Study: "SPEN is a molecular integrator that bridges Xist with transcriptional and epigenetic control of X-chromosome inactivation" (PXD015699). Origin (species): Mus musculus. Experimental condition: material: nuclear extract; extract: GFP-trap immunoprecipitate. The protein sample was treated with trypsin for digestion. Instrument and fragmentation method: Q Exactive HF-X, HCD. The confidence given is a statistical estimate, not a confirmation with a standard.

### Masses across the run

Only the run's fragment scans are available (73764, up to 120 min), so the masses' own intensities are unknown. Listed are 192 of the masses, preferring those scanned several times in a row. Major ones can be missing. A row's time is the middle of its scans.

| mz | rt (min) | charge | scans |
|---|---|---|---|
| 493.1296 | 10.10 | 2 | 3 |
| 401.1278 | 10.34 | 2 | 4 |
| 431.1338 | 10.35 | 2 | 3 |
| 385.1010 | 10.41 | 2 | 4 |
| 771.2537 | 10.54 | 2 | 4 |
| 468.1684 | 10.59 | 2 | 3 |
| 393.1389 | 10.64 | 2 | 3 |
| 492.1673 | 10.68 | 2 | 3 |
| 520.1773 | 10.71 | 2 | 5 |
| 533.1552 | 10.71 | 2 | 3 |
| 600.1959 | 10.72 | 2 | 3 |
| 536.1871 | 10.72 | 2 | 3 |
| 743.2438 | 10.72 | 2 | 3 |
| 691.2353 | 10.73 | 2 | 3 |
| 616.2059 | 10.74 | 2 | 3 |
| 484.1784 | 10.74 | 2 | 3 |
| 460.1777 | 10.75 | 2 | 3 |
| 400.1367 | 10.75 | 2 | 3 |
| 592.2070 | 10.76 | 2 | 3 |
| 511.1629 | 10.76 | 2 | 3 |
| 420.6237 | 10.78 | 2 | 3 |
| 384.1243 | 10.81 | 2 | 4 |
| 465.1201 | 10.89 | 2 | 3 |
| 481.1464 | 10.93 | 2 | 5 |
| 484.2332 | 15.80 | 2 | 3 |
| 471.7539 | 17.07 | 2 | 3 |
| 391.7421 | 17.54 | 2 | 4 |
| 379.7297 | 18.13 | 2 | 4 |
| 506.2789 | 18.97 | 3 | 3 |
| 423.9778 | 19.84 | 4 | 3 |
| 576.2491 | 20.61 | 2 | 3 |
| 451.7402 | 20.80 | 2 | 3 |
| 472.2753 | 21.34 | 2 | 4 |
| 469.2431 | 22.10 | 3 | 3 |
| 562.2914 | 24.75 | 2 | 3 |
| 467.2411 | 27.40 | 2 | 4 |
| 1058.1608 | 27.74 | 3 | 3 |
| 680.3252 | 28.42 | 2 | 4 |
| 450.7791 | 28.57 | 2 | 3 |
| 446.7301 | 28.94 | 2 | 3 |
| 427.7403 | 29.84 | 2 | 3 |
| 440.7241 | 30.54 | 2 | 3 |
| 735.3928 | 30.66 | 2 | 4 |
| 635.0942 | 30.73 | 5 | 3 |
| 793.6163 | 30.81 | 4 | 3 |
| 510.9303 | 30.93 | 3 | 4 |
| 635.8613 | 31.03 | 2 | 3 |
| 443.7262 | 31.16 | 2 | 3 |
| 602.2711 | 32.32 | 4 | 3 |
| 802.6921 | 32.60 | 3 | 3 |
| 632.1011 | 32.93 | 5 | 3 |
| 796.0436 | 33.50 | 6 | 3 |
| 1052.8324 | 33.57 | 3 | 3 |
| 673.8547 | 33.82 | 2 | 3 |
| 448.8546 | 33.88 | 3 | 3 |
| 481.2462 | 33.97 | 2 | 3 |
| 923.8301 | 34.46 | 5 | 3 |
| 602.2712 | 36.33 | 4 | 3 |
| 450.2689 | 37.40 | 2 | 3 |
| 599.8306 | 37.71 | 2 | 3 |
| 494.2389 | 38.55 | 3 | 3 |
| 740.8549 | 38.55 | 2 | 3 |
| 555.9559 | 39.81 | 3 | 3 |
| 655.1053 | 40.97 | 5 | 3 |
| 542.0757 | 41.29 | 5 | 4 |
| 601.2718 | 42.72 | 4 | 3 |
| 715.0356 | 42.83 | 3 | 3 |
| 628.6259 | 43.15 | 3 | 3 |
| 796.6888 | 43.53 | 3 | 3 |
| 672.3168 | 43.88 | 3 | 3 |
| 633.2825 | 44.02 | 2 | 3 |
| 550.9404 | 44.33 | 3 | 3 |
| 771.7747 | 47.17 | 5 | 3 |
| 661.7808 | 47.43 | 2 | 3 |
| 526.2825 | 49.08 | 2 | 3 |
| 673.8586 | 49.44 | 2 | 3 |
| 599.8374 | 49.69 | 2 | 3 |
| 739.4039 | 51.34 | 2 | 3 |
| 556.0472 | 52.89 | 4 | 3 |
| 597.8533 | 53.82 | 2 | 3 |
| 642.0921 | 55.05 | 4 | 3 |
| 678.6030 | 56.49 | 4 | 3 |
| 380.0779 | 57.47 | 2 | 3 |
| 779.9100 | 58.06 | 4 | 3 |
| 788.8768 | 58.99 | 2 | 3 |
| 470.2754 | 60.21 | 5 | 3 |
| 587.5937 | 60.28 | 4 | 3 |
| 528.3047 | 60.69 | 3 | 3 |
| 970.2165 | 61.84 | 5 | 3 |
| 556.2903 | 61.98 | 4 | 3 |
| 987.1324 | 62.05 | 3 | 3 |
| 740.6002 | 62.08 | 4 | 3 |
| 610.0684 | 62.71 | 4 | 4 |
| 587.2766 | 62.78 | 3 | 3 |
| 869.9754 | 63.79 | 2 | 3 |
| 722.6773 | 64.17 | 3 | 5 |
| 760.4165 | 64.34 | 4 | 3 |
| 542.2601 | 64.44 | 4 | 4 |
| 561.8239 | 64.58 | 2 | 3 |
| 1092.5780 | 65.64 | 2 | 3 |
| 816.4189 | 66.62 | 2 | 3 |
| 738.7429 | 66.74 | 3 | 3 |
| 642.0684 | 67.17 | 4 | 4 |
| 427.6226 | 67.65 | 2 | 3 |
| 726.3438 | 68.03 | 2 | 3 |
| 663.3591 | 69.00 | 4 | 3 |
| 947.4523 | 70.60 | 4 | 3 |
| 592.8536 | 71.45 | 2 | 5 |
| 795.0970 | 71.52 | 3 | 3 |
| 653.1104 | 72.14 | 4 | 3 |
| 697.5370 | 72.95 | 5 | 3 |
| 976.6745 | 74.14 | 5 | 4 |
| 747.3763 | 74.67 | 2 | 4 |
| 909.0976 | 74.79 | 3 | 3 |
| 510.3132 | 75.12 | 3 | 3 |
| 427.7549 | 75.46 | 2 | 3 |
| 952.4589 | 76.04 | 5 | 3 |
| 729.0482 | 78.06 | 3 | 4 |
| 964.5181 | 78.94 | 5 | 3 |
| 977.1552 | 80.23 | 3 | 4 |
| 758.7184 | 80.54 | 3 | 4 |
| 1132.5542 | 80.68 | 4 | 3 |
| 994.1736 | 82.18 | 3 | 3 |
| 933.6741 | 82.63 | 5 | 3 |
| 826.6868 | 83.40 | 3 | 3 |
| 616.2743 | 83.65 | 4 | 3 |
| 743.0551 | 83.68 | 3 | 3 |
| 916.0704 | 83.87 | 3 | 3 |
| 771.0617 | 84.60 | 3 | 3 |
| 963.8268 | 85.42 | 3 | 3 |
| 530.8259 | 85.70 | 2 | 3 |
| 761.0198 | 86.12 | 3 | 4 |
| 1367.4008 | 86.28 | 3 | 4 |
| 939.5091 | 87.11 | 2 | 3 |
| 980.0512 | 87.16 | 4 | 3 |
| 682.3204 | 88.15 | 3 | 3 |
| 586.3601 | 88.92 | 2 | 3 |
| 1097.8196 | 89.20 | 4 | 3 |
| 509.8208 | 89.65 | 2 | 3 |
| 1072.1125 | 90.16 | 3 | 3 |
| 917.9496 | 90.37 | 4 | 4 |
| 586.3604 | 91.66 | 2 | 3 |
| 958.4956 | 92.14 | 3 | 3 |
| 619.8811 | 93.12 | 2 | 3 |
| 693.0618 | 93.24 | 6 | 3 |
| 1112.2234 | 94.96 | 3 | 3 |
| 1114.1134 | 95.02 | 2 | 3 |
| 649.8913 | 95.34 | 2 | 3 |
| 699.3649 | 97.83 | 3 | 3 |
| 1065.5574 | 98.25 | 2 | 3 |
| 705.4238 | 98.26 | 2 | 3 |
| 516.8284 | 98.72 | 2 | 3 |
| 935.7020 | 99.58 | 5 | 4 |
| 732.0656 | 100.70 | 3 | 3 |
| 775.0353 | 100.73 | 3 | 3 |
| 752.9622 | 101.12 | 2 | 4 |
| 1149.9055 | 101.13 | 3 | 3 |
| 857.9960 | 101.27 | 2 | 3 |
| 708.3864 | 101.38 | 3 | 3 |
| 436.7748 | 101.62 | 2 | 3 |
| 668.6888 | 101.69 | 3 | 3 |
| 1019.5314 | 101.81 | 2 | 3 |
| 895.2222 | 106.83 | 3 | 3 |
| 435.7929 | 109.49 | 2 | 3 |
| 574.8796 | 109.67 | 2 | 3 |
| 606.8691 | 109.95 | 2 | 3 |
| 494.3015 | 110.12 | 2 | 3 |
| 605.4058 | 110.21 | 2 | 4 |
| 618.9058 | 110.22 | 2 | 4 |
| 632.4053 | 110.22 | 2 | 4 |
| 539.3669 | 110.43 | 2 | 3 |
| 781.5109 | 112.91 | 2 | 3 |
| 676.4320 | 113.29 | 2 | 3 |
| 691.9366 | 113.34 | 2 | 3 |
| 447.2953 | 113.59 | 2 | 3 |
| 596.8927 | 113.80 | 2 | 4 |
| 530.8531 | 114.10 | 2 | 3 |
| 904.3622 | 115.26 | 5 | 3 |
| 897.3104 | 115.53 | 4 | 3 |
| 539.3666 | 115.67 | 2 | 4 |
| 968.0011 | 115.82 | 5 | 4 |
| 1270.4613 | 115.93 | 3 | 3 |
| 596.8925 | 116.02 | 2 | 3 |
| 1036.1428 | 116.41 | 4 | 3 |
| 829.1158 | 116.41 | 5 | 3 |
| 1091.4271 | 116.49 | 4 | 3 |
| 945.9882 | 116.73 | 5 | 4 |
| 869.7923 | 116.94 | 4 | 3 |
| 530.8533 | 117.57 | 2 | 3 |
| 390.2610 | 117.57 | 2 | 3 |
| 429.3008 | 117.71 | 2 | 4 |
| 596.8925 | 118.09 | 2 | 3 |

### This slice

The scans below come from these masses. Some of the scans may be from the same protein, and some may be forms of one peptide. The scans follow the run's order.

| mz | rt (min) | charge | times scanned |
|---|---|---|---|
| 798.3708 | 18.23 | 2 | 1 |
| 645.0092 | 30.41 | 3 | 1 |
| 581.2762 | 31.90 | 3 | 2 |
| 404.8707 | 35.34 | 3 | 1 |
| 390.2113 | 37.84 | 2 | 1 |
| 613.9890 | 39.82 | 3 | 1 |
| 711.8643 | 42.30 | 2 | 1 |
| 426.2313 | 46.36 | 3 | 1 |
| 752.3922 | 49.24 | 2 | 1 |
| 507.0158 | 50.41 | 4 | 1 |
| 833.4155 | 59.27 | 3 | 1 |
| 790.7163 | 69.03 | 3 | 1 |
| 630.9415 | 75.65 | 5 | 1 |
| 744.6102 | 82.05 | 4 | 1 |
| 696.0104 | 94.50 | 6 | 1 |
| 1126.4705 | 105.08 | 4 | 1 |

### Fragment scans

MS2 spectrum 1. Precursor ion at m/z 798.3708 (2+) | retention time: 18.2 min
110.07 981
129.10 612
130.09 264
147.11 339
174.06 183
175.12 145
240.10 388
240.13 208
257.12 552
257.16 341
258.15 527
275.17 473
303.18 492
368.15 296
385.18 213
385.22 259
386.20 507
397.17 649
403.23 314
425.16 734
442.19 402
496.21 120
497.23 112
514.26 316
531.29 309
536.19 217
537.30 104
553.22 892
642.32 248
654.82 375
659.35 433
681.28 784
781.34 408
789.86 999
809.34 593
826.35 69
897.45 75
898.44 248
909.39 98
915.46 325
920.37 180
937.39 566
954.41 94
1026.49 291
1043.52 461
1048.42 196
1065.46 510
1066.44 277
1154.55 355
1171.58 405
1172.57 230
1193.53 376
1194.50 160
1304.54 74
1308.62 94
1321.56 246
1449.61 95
Top candidate: (ac)-MNHQQQQQQQQK (confidence 0.99)
From: Ubiquitin carboxyl-terminal hydrolase 7 (Usp7, Q6A4J8)
Identified fragments: 789.86 [p-NH3++]; 110.07 [H immonium]; 553.22 [b4]; 681.28 [b5]; 425.16 [b3]; 397.17 [a3]; 129.10 [y1-H2O]; 809.34 [b6]; 937.39 [b7]; 257.12 [internal-QQ]; 258.15 [y2-NH3]; 1065.46 [b8]; 386.20 [y3-NH3]; 275.17 [y2]; 1043.52 [y8]; 659.35 [y5]; 781.34 [a6]; 1171.58 [y9]; 1193.53 [b9]; 654.82 [y10++]; 1154.55 [y9-NH3]; 257.16 [y2-H2O]; 147.11 [y1]; 915.46 [y7]; 514.26 [y4-NH3]; 403.23 [y3]; 531.29 [y4]; 1026.49 [y8-NH3]; 130.09 [y1-NH3]; 385.22 [y3-H2O]; 898.44 [y7-NH3]; 642.32 [y5-NH3]; 1321.56 [b10]; 536.19 [b4-NH3]; 385.18 [internal-QQQ]; 1048.42 [b8-NH3]; 174.06 [b1]; 920.37 [b7-NH3]; 1304.54 [b10-NH3]

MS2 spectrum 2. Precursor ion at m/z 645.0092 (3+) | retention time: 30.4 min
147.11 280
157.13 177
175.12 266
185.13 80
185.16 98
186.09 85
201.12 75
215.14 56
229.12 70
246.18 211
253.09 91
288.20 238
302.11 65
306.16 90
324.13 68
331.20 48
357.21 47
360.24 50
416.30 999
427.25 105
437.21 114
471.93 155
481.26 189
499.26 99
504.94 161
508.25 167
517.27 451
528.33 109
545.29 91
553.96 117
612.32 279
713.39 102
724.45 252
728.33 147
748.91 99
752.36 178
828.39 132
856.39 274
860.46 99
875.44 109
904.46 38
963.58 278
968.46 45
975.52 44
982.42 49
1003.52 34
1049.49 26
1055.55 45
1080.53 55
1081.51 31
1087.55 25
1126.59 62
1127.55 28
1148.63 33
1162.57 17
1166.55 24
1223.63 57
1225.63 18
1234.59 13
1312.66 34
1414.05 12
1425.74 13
Top candidate: ALDHAISVASDHNVKEVK (confidence 0.99)
From: PAX3- and PAX7-binding protein 1 (Paxbp1, P58501)
Identified fragments: 147.11 [y1]; 246.18 [y2]; 157.13 [a2]; 508.25 [b5]; 437.21 [b4]; 427.25 [y7++]; 713.39 [y13++]; 748.91 [y14++]; 860.46 [b9-H2O]; 545.29 [y15+++]; 185.13 [b2]; 324.13 [internal-DHA]; 1126.59 [y10]; 1080.53 [b11]; 357.21 [y3-H2O]; 1055.55 [y9]

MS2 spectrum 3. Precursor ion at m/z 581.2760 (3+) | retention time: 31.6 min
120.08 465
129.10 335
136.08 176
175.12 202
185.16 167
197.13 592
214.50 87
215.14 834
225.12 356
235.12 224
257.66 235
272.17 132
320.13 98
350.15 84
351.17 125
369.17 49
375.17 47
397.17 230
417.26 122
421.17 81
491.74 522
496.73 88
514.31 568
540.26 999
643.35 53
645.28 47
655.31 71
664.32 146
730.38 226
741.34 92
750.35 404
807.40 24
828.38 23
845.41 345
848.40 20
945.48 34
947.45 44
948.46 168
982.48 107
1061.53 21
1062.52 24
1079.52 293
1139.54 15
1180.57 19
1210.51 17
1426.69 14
Top candidate: ELGDFTPHDSEPGKGR (confidence 0.99)
From: PAX3- and PAX7-binding protein 1 (Paxbp1, P58501)
Identified fragments: 540.26 [y10++]; 215.14 [a2]; 514.31 [y5]; 491.74 [y9++]; 120.08 [F immonium]; 750.35 [y14++]; 225.12 [b2-H2O]; 845.41 [y8]; 1079.52 [y10]; 257.66 [y5++]; 397.17 [b4-H2O]; 730.38 [y7]; 235.12 [internal-PH]; 175.12 [y1]; 664.32 [y12++]; 417.26 [y4]; 982.48 [y9]; 320.13 [internal-GDF]; 741.34 [y14-H2O++]; 350.15 [internal-PHD]; 421.17 [internal-GDFT]; 655.31 [y12-H2O++]; 643.35 [y6]; 645.28 [b6-H2O]; 1180.57 [y11]

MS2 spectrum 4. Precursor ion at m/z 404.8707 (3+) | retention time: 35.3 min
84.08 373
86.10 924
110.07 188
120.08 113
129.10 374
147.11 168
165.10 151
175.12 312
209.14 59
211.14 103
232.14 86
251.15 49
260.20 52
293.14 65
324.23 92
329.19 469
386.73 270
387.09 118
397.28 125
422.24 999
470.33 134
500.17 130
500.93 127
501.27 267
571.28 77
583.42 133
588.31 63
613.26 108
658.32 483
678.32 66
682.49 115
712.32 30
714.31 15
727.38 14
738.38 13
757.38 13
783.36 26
Top candidate: RATPEPEEAGR (confidence 0.40)
From: Zinc finger and BTB domain containing 47 (Zbtb47, E9PZ11), if the peptide is right
Identified fragments: 658.32 [y6]; 329.19 [b3]; 175.12 [y1]; 165.10 [b3++]; 232.14 [y2]

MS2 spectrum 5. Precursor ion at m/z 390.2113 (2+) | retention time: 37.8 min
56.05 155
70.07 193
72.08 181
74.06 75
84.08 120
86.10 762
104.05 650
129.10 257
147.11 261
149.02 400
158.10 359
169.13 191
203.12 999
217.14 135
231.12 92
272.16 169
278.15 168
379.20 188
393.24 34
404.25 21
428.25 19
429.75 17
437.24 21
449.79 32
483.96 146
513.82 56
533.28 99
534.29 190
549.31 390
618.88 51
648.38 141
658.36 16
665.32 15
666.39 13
Top candidate: MVGITMK (confidence 0.98)
From: PAX3- and PAX7-binding protein 1 (Paxbp1, P58501)
Identified fragments: 203.12 [a2]; 86.10 [L/I immonium]; 104.05 [M immonium]; 549.31 [y5]; 147.11 [y1]; 129.10 [y1-H2O]; 379.20 [y3]; 72.08 [V immonium]; 272.16 [internal-GIT]; 278.15 [y2]; 648.38 [y6]; 84.08 [K-NH3 immonium]; 231.12 [b2]; 74.06 [T immonium]

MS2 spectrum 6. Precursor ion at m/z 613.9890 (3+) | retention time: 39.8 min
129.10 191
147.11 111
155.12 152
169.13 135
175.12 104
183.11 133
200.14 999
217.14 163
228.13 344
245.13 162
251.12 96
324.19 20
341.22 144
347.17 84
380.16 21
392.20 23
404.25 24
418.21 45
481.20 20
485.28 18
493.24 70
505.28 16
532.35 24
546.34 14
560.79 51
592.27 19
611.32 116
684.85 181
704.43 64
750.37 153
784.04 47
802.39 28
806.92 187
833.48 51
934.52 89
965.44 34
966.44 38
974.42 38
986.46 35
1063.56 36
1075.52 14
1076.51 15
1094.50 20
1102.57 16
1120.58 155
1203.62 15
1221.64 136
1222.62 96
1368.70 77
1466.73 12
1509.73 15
Top candidate: NILMFTGETEATKEKK (confidence 0.99)
From: RNA polymerase-associated protein CTR9 homolog (Ctr9, Q62018)
Identified fragments: 200.14 [a2]; 228.13 [b2]; 129.10 [y1-H2O]; 806.92 [y14++]; 684.85 [y12++]; 217.14 [internal-LM-CO]; 245.13 [internal-LM]; 1120.58 [y10]; 750.37 [y13++]; 341.22 [b3]; 1221.64 [y11]; 611.32 [y11++]; 147.11 [y1]; 934.52 [y8]; 1368.70 [y12]; 704.43 [y6]; 833.48 [y7]; 560.79 [y10++]; 1063.56 [y9]; 532.35 [y4]; 404.25 [y3]; 392.20 [internal-LMF]; 380.16 [internal-MFT]; 324.19 [b3-NH3]; 1102.57 [y10-H2O]; 1203.62 [y11-H2O]

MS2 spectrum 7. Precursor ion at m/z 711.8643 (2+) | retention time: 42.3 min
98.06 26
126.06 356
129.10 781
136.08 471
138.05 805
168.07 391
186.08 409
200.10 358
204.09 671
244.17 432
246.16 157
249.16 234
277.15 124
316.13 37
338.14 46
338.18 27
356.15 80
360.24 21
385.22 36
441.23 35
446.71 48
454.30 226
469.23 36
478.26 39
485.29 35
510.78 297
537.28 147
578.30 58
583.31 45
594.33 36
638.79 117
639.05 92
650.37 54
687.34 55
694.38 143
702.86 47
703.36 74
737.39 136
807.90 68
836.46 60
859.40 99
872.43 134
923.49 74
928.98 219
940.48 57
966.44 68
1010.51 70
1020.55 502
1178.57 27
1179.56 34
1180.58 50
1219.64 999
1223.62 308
Top candidate: no reliable match

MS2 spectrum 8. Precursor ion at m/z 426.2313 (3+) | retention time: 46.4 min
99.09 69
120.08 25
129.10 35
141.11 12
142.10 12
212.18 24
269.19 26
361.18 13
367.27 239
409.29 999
Top candidate: QWFVNLKGER (confidence 0.60)
From: PAX3- and PAX7-binding protein 1 (Paxbp1, P58501), if the peptide is right
Identified fragments: 120.08 [F immonium]; 361.18 [y3]

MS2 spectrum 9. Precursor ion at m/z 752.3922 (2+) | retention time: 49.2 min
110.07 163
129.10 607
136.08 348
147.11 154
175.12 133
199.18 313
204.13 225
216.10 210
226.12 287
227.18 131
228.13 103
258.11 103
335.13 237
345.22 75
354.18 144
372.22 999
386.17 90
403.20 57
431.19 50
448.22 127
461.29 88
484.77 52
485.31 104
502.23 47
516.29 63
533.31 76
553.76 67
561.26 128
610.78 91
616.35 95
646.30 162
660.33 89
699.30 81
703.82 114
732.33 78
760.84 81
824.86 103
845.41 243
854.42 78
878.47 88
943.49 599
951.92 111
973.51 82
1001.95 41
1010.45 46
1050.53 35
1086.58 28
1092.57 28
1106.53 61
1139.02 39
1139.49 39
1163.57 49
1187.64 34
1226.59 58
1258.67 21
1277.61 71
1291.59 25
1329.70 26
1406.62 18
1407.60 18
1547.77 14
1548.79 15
Top candidate: LINGYPSVVNADNK (confidence 0.99)
From: PAX3- and PAX7-binding protein 1 (Paxbp1, P58501)
Identified fragments: 129.10 [y1-H2O]; 943.49 [y9]; 136.08 [Y immonium]; 199.18 [a2]; 335.13 [internal-NGY]; 147.11 [y1]; 227.18 [b2]; 561.26 [y5]; 448.22 [internal-INGY]; 660.33 [y6]; 1277.61 [y12]; 1226.59 [b12-NH3]; 1163.57 [y11]

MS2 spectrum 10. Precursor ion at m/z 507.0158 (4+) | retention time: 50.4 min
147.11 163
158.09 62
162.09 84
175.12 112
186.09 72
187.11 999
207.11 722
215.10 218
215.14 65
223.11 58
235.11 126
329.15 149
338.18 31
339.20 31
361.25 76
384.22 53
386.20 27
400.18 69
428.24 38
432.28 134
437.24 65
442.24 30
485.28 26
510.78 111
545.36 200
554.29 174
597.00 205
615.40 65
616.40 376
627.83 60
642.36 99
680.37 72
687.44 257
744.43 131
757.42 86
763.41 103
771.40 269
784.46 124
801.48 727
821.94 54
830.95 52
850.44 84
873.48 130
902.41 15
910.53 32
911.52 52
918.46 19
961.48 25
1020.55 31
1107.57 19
Top candidate: LIRGDSEFSFEELRAQK (confidence 0.99)
From: Mitotic checkpoint serine/threonine-protein kinase BUB1 (Bub1, O08901)
Identified fragments: 771.40 [b7]; 554.29 [y9++]; 147.11 [y1]; 744.43 [y6]; 873.48 [y7]; 510.78 [y8++]; 642.36 [b6]; 437.24 [y7++]; 615.40 [y5]; 627.83 [y10++]; 428.24 [y7-H2O++]; 1020.55 [y8]; 442.24 [internal-IRGD]; 386.20 [b7++]; 485.28 [y4-NH3]; 918.46 [b8]; 1107.57 [y9]

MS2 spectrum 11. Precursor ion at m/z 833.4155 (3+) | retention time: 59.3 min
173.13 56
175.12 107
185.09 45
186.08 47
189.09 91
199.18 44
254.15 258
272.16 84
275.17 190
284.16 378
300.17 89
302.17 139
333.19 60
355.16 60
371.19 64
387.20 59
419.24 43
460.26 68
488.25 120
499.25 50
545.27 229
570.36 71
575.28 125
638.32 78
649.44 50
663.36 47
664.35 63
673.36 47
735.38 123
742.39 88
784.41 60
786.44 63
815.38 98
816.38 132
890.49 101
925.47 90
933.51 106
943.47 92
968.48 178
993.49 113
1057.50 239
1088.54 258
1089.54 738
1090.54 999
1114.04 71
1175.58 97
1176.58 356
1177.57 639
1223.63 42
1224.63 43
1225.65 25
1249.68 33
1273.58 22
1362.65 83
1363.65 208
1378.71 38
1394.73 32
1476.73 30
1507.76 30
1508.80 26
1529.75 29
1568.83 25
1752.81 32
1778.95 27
Top candidate: ASLLSFQDEEEENEEVFKVKK (confidence 0.90)
From: PAX3- and PAX7-binding protein 1 (Paxbp1, P58501)
Identified fragments: 1176.58 [b20++]; 254.15 [b3-H2O]; 1057.50 [y17++]; 272.16 [b3]; 1114.04 [y18++]; 649.44 [y5]; 1378.71 [y11]; 1249.68 [y10]; 1507.76 [y12]
Likely interfering peptide: TSLWSPGAEAGTMVKQ, 2+, precursor 831.91. Ions: 189.09 [b2]; 275.17 [y2]; 302.17 [b3]; 488.25 [b4]; 575.28 [b5]; 1088.54 [y11]; 1175.58 [y12]

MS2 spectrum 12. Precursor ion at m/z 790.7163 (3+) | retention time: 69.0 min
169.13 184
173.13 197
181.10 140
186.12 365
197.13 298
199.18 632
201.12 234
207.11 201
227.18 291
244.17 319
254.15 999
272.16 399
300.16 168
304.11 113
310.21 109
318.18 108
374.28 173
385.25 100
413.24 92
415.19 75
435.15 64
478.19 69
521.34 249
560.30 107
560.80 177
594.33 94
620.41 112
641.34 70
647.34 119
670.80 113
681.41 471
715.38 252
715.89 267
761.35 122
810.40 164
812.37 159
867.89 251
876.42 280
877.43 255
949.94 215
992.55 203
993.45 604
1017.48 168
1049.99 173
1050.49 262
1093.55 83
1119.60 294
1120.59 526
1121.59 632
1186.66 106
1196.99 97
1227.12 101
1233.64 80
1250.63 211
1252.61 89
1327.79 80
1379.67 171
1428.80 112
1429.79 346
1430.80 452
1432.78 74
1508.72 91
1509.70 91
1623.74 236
Relative to scan 11, this peptide measures about 128.10 Da lighter. Shared peaks include scan 11's b3. Moved by the same mass, divided by the ion's charge: that scan's y5 to 521.34 (y4 here), y10 to 1121.59 (y9 here), y11 to 1250.63 (y10 here), y12 to 1379.67 (y11 here), y17++ to 993.45 (y16++ here).
Top candidate: ASLLSFQDEEEENEEVFKVK (confidence 0.99)
From: PAX3- and PAX7-binding protein 1 (Paxbp1, P58501)
Identified fragments: 254.15 [b3-H2O]; 1121.59 [y9]; 993.45 [y16++]; 272.16 [b3]; 244.17 [a3]; 876.42 [y14++]; 1050.49 [y17++ M+1]; 867.89 [y14-NH3++]; 521.34 [y4]; 1623.74 [y13]; 949.94 [y15++]; 1250.63 [y10]; 992.55 [y8]; 374.28 [y3]; 1049.99 [y17++]; 1379.67 [y11]; 812.37 [y13++]; 620.41 [y5]; 385.25 [b4]; 1508.72 [y12]; 478.19 [internal-SFQD]

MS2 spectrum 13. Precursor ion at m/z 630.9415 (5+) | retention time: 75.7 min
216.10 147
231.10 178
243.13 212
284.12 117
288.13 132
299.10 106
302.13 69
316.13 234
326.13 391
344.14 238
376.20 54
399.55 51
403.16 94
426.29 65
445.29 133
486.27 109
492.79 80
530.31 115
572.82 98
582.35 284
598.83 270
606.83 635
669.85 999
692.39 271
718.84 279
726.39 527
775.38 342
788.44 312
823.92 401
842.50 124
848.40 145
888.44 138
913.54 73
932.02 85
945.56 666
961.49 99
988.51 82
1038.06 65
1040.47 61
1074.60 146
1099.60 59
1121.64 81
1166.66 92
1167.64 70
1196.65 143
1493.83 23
Top candidate: AGGAFSNALSSLNVLRPGEIPDAAFIHAARK (confidence 0.90)
From: PAX3- and PAX7-binding protein 1 (Paxbp1, P58501)
Identified fragments: 582.35 [y5]; 692.39 [y19+++]; 598.83 [y11++]; 1196.65 [y11]; 445.29 [y4]; 842.50 [y7]; 492.79 [y9++]; 913.54 [y8]; 1099.60 [y10]; 399.55 [y11+++]

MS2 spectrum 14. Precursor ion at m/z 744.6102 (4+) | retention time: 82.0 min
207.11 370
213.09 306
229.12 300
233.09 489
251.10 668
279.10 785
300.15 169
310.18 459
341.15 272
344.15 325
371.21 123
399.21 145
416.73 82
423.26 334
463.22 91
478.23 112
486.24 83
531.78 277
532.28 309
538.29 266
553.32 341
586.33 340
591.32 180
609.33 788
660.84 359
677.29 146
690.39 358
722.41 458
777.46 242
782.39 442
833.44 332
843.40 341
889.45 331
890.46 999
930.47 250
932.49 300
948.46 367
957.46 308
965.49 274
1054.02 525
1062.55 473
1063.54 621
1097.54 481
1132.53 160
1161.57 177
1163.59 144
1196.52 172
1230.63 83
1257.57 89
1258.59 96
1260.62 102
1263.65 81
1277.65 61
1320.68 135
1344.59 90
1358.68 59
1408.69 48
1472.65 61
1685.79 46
Top candidate: YDLDFKSPDDPSRYITPDQLADLYK (confidence 0.99)
From: Alpha-enolase (Eno1, P17182)
Identified fragments: 890.46 [y15++]; 609.33 [y5]; 279.10 [b2]; 251.10 [a2]; 1063.54 [y9 M+1]; 1054.02 [y18++]; 1097.54 [y19++]; 1062.55 [y9]; 310.18 [y2]; 722.41 [y6]; 423.26 [y3]; 833.44 [y7-NH3]; 344.15 [internal-DLD]; 532.28 [y9++ M+1]; 213.09 [internal-PD]; 229.12 [internal-DL]; 531.78 [y9++]; 965.49 [y8]; 341.15 [internal-PDQ]; 538.29 [y4]; 591.32 [y5-H2O]; 1196.52 [b10]; 300.15 [internal-LAD]; 1163.59 [y10]; 478.23 [internal-DFKS]; 463.22 [internal-ADLY]; 416.73 [y7-H2O++]

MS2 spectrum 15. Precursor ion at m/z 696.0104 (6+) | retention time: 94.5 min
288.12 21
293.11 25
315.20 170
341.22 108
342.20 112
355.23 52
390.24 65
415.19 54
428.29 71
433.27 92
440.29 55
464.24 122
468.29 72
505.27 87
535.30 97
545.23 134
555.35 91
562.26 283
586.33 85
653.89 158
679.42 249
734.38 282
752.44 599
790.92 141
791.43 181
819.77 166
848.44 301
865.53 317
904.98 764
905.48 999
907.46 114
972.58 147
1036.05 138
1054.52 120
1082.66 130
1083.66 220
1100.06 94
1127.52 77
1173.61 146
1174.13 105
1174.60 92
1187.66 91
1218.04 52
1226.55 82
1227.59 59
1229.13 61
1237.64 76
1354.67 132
Top candidate: DKGNFYEASDWFKEALQINQDHPDAWSLIGNLHLAK (confidence 0.60)
From: RNA polymerase-associated protein CTR9 homolog (Ctr9, Q62018), if the peptide is right
Identified fragments: 752.44 [y7]; 865.53 [y8]; 562.26 [b5]; 545.23 [b5-NH3]; 433.27 [y8++]; 468.29 [y4]; 415.19 [b4]

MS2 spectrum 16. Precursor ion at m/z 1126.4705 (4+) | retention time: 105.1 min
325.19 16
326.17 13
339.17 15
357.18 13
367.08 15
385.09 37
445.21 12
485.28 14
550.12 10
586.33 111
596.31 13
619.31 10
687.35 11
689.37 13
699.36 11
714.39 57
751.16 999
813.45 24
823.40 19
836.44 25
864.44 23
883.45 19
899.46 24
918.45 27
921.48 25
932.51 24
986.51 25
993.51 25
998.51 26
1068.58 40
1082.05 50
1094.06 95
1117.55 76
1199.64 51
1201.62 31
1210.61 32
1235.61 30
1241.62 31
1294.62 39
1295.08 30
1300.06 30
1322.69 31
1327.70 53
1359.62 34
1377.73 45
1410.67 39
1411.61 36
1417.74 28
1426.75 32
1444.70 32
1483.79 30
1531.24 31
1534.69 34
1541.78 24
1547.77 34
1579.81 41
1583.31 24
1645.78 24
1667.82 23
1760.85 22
Top candidate: no peptide assigned

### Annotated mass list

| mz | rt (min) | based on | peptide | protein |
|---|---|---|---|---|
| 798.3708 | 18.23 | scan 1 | (ac)-MNHQQQQQQQQK | Usp7 |
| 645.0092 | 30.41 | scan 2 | ALDHAISVASDHNVKEVK | Paxbp1 |
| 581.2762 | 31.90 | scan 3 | ELGDFTPHDSEPGKGR | Paxbp1 |
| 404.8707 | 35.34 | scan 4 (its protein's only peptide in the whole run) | RATPEPEEAGR (only a guess) | Zbtb47, if the peptide is right (rests on one peptide) |
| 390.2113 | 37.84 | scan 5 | MVGITMK | Paxbp1 |
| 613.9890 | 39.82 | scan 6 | NILMFTGETEATKEKK | Ctr9 |
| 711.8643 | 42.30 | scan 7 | unassigned | - |
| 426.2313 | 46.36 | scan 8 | QWFVNLKGER (uncertain) | Paxbp1, if the peptide is right |
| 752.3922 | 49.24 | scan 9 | LINGYPSVVNADNK | Paxbp1 |
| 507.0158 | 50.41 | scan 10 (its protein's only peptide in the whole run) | LIRGDSEFSFEELRAQK | Bub1 (rests on one peptide) |
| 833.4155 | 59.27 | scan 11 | ASLLSFQDEEEENEEVFKVKK | Paxbp1 |
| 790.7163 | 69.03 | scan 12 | ASLLSFQDEEEENEEVFKVK | Paxbp1 |
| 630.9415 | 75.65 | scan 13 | AGGAFSNALSSLNVLRPGEIPDAAFIHAARK | Paxbp1 |
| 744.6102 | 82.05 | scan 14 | YDLDFKSPDDPSRYITPDQLADLYK | Eno1 |
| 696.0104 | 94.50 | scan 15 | DKGNFYEASDWFKEALQINQDHPDAWSLIGNLHLAK (uncertain) | Ctr9, if the peptide is right |
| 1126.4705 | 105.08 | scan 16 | unassigned | - |

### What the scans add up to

- Scans 2, 3, 5, 9, 11, 12 and 13: 7 peptides of PAX3- and PAX7-binding protein 1 (Paxbp1, P58501). These scans cover residues 106-126, 202-232, 239-254, 709-729 and 896-913 of its 919 residues. Scan 8 may belong here too.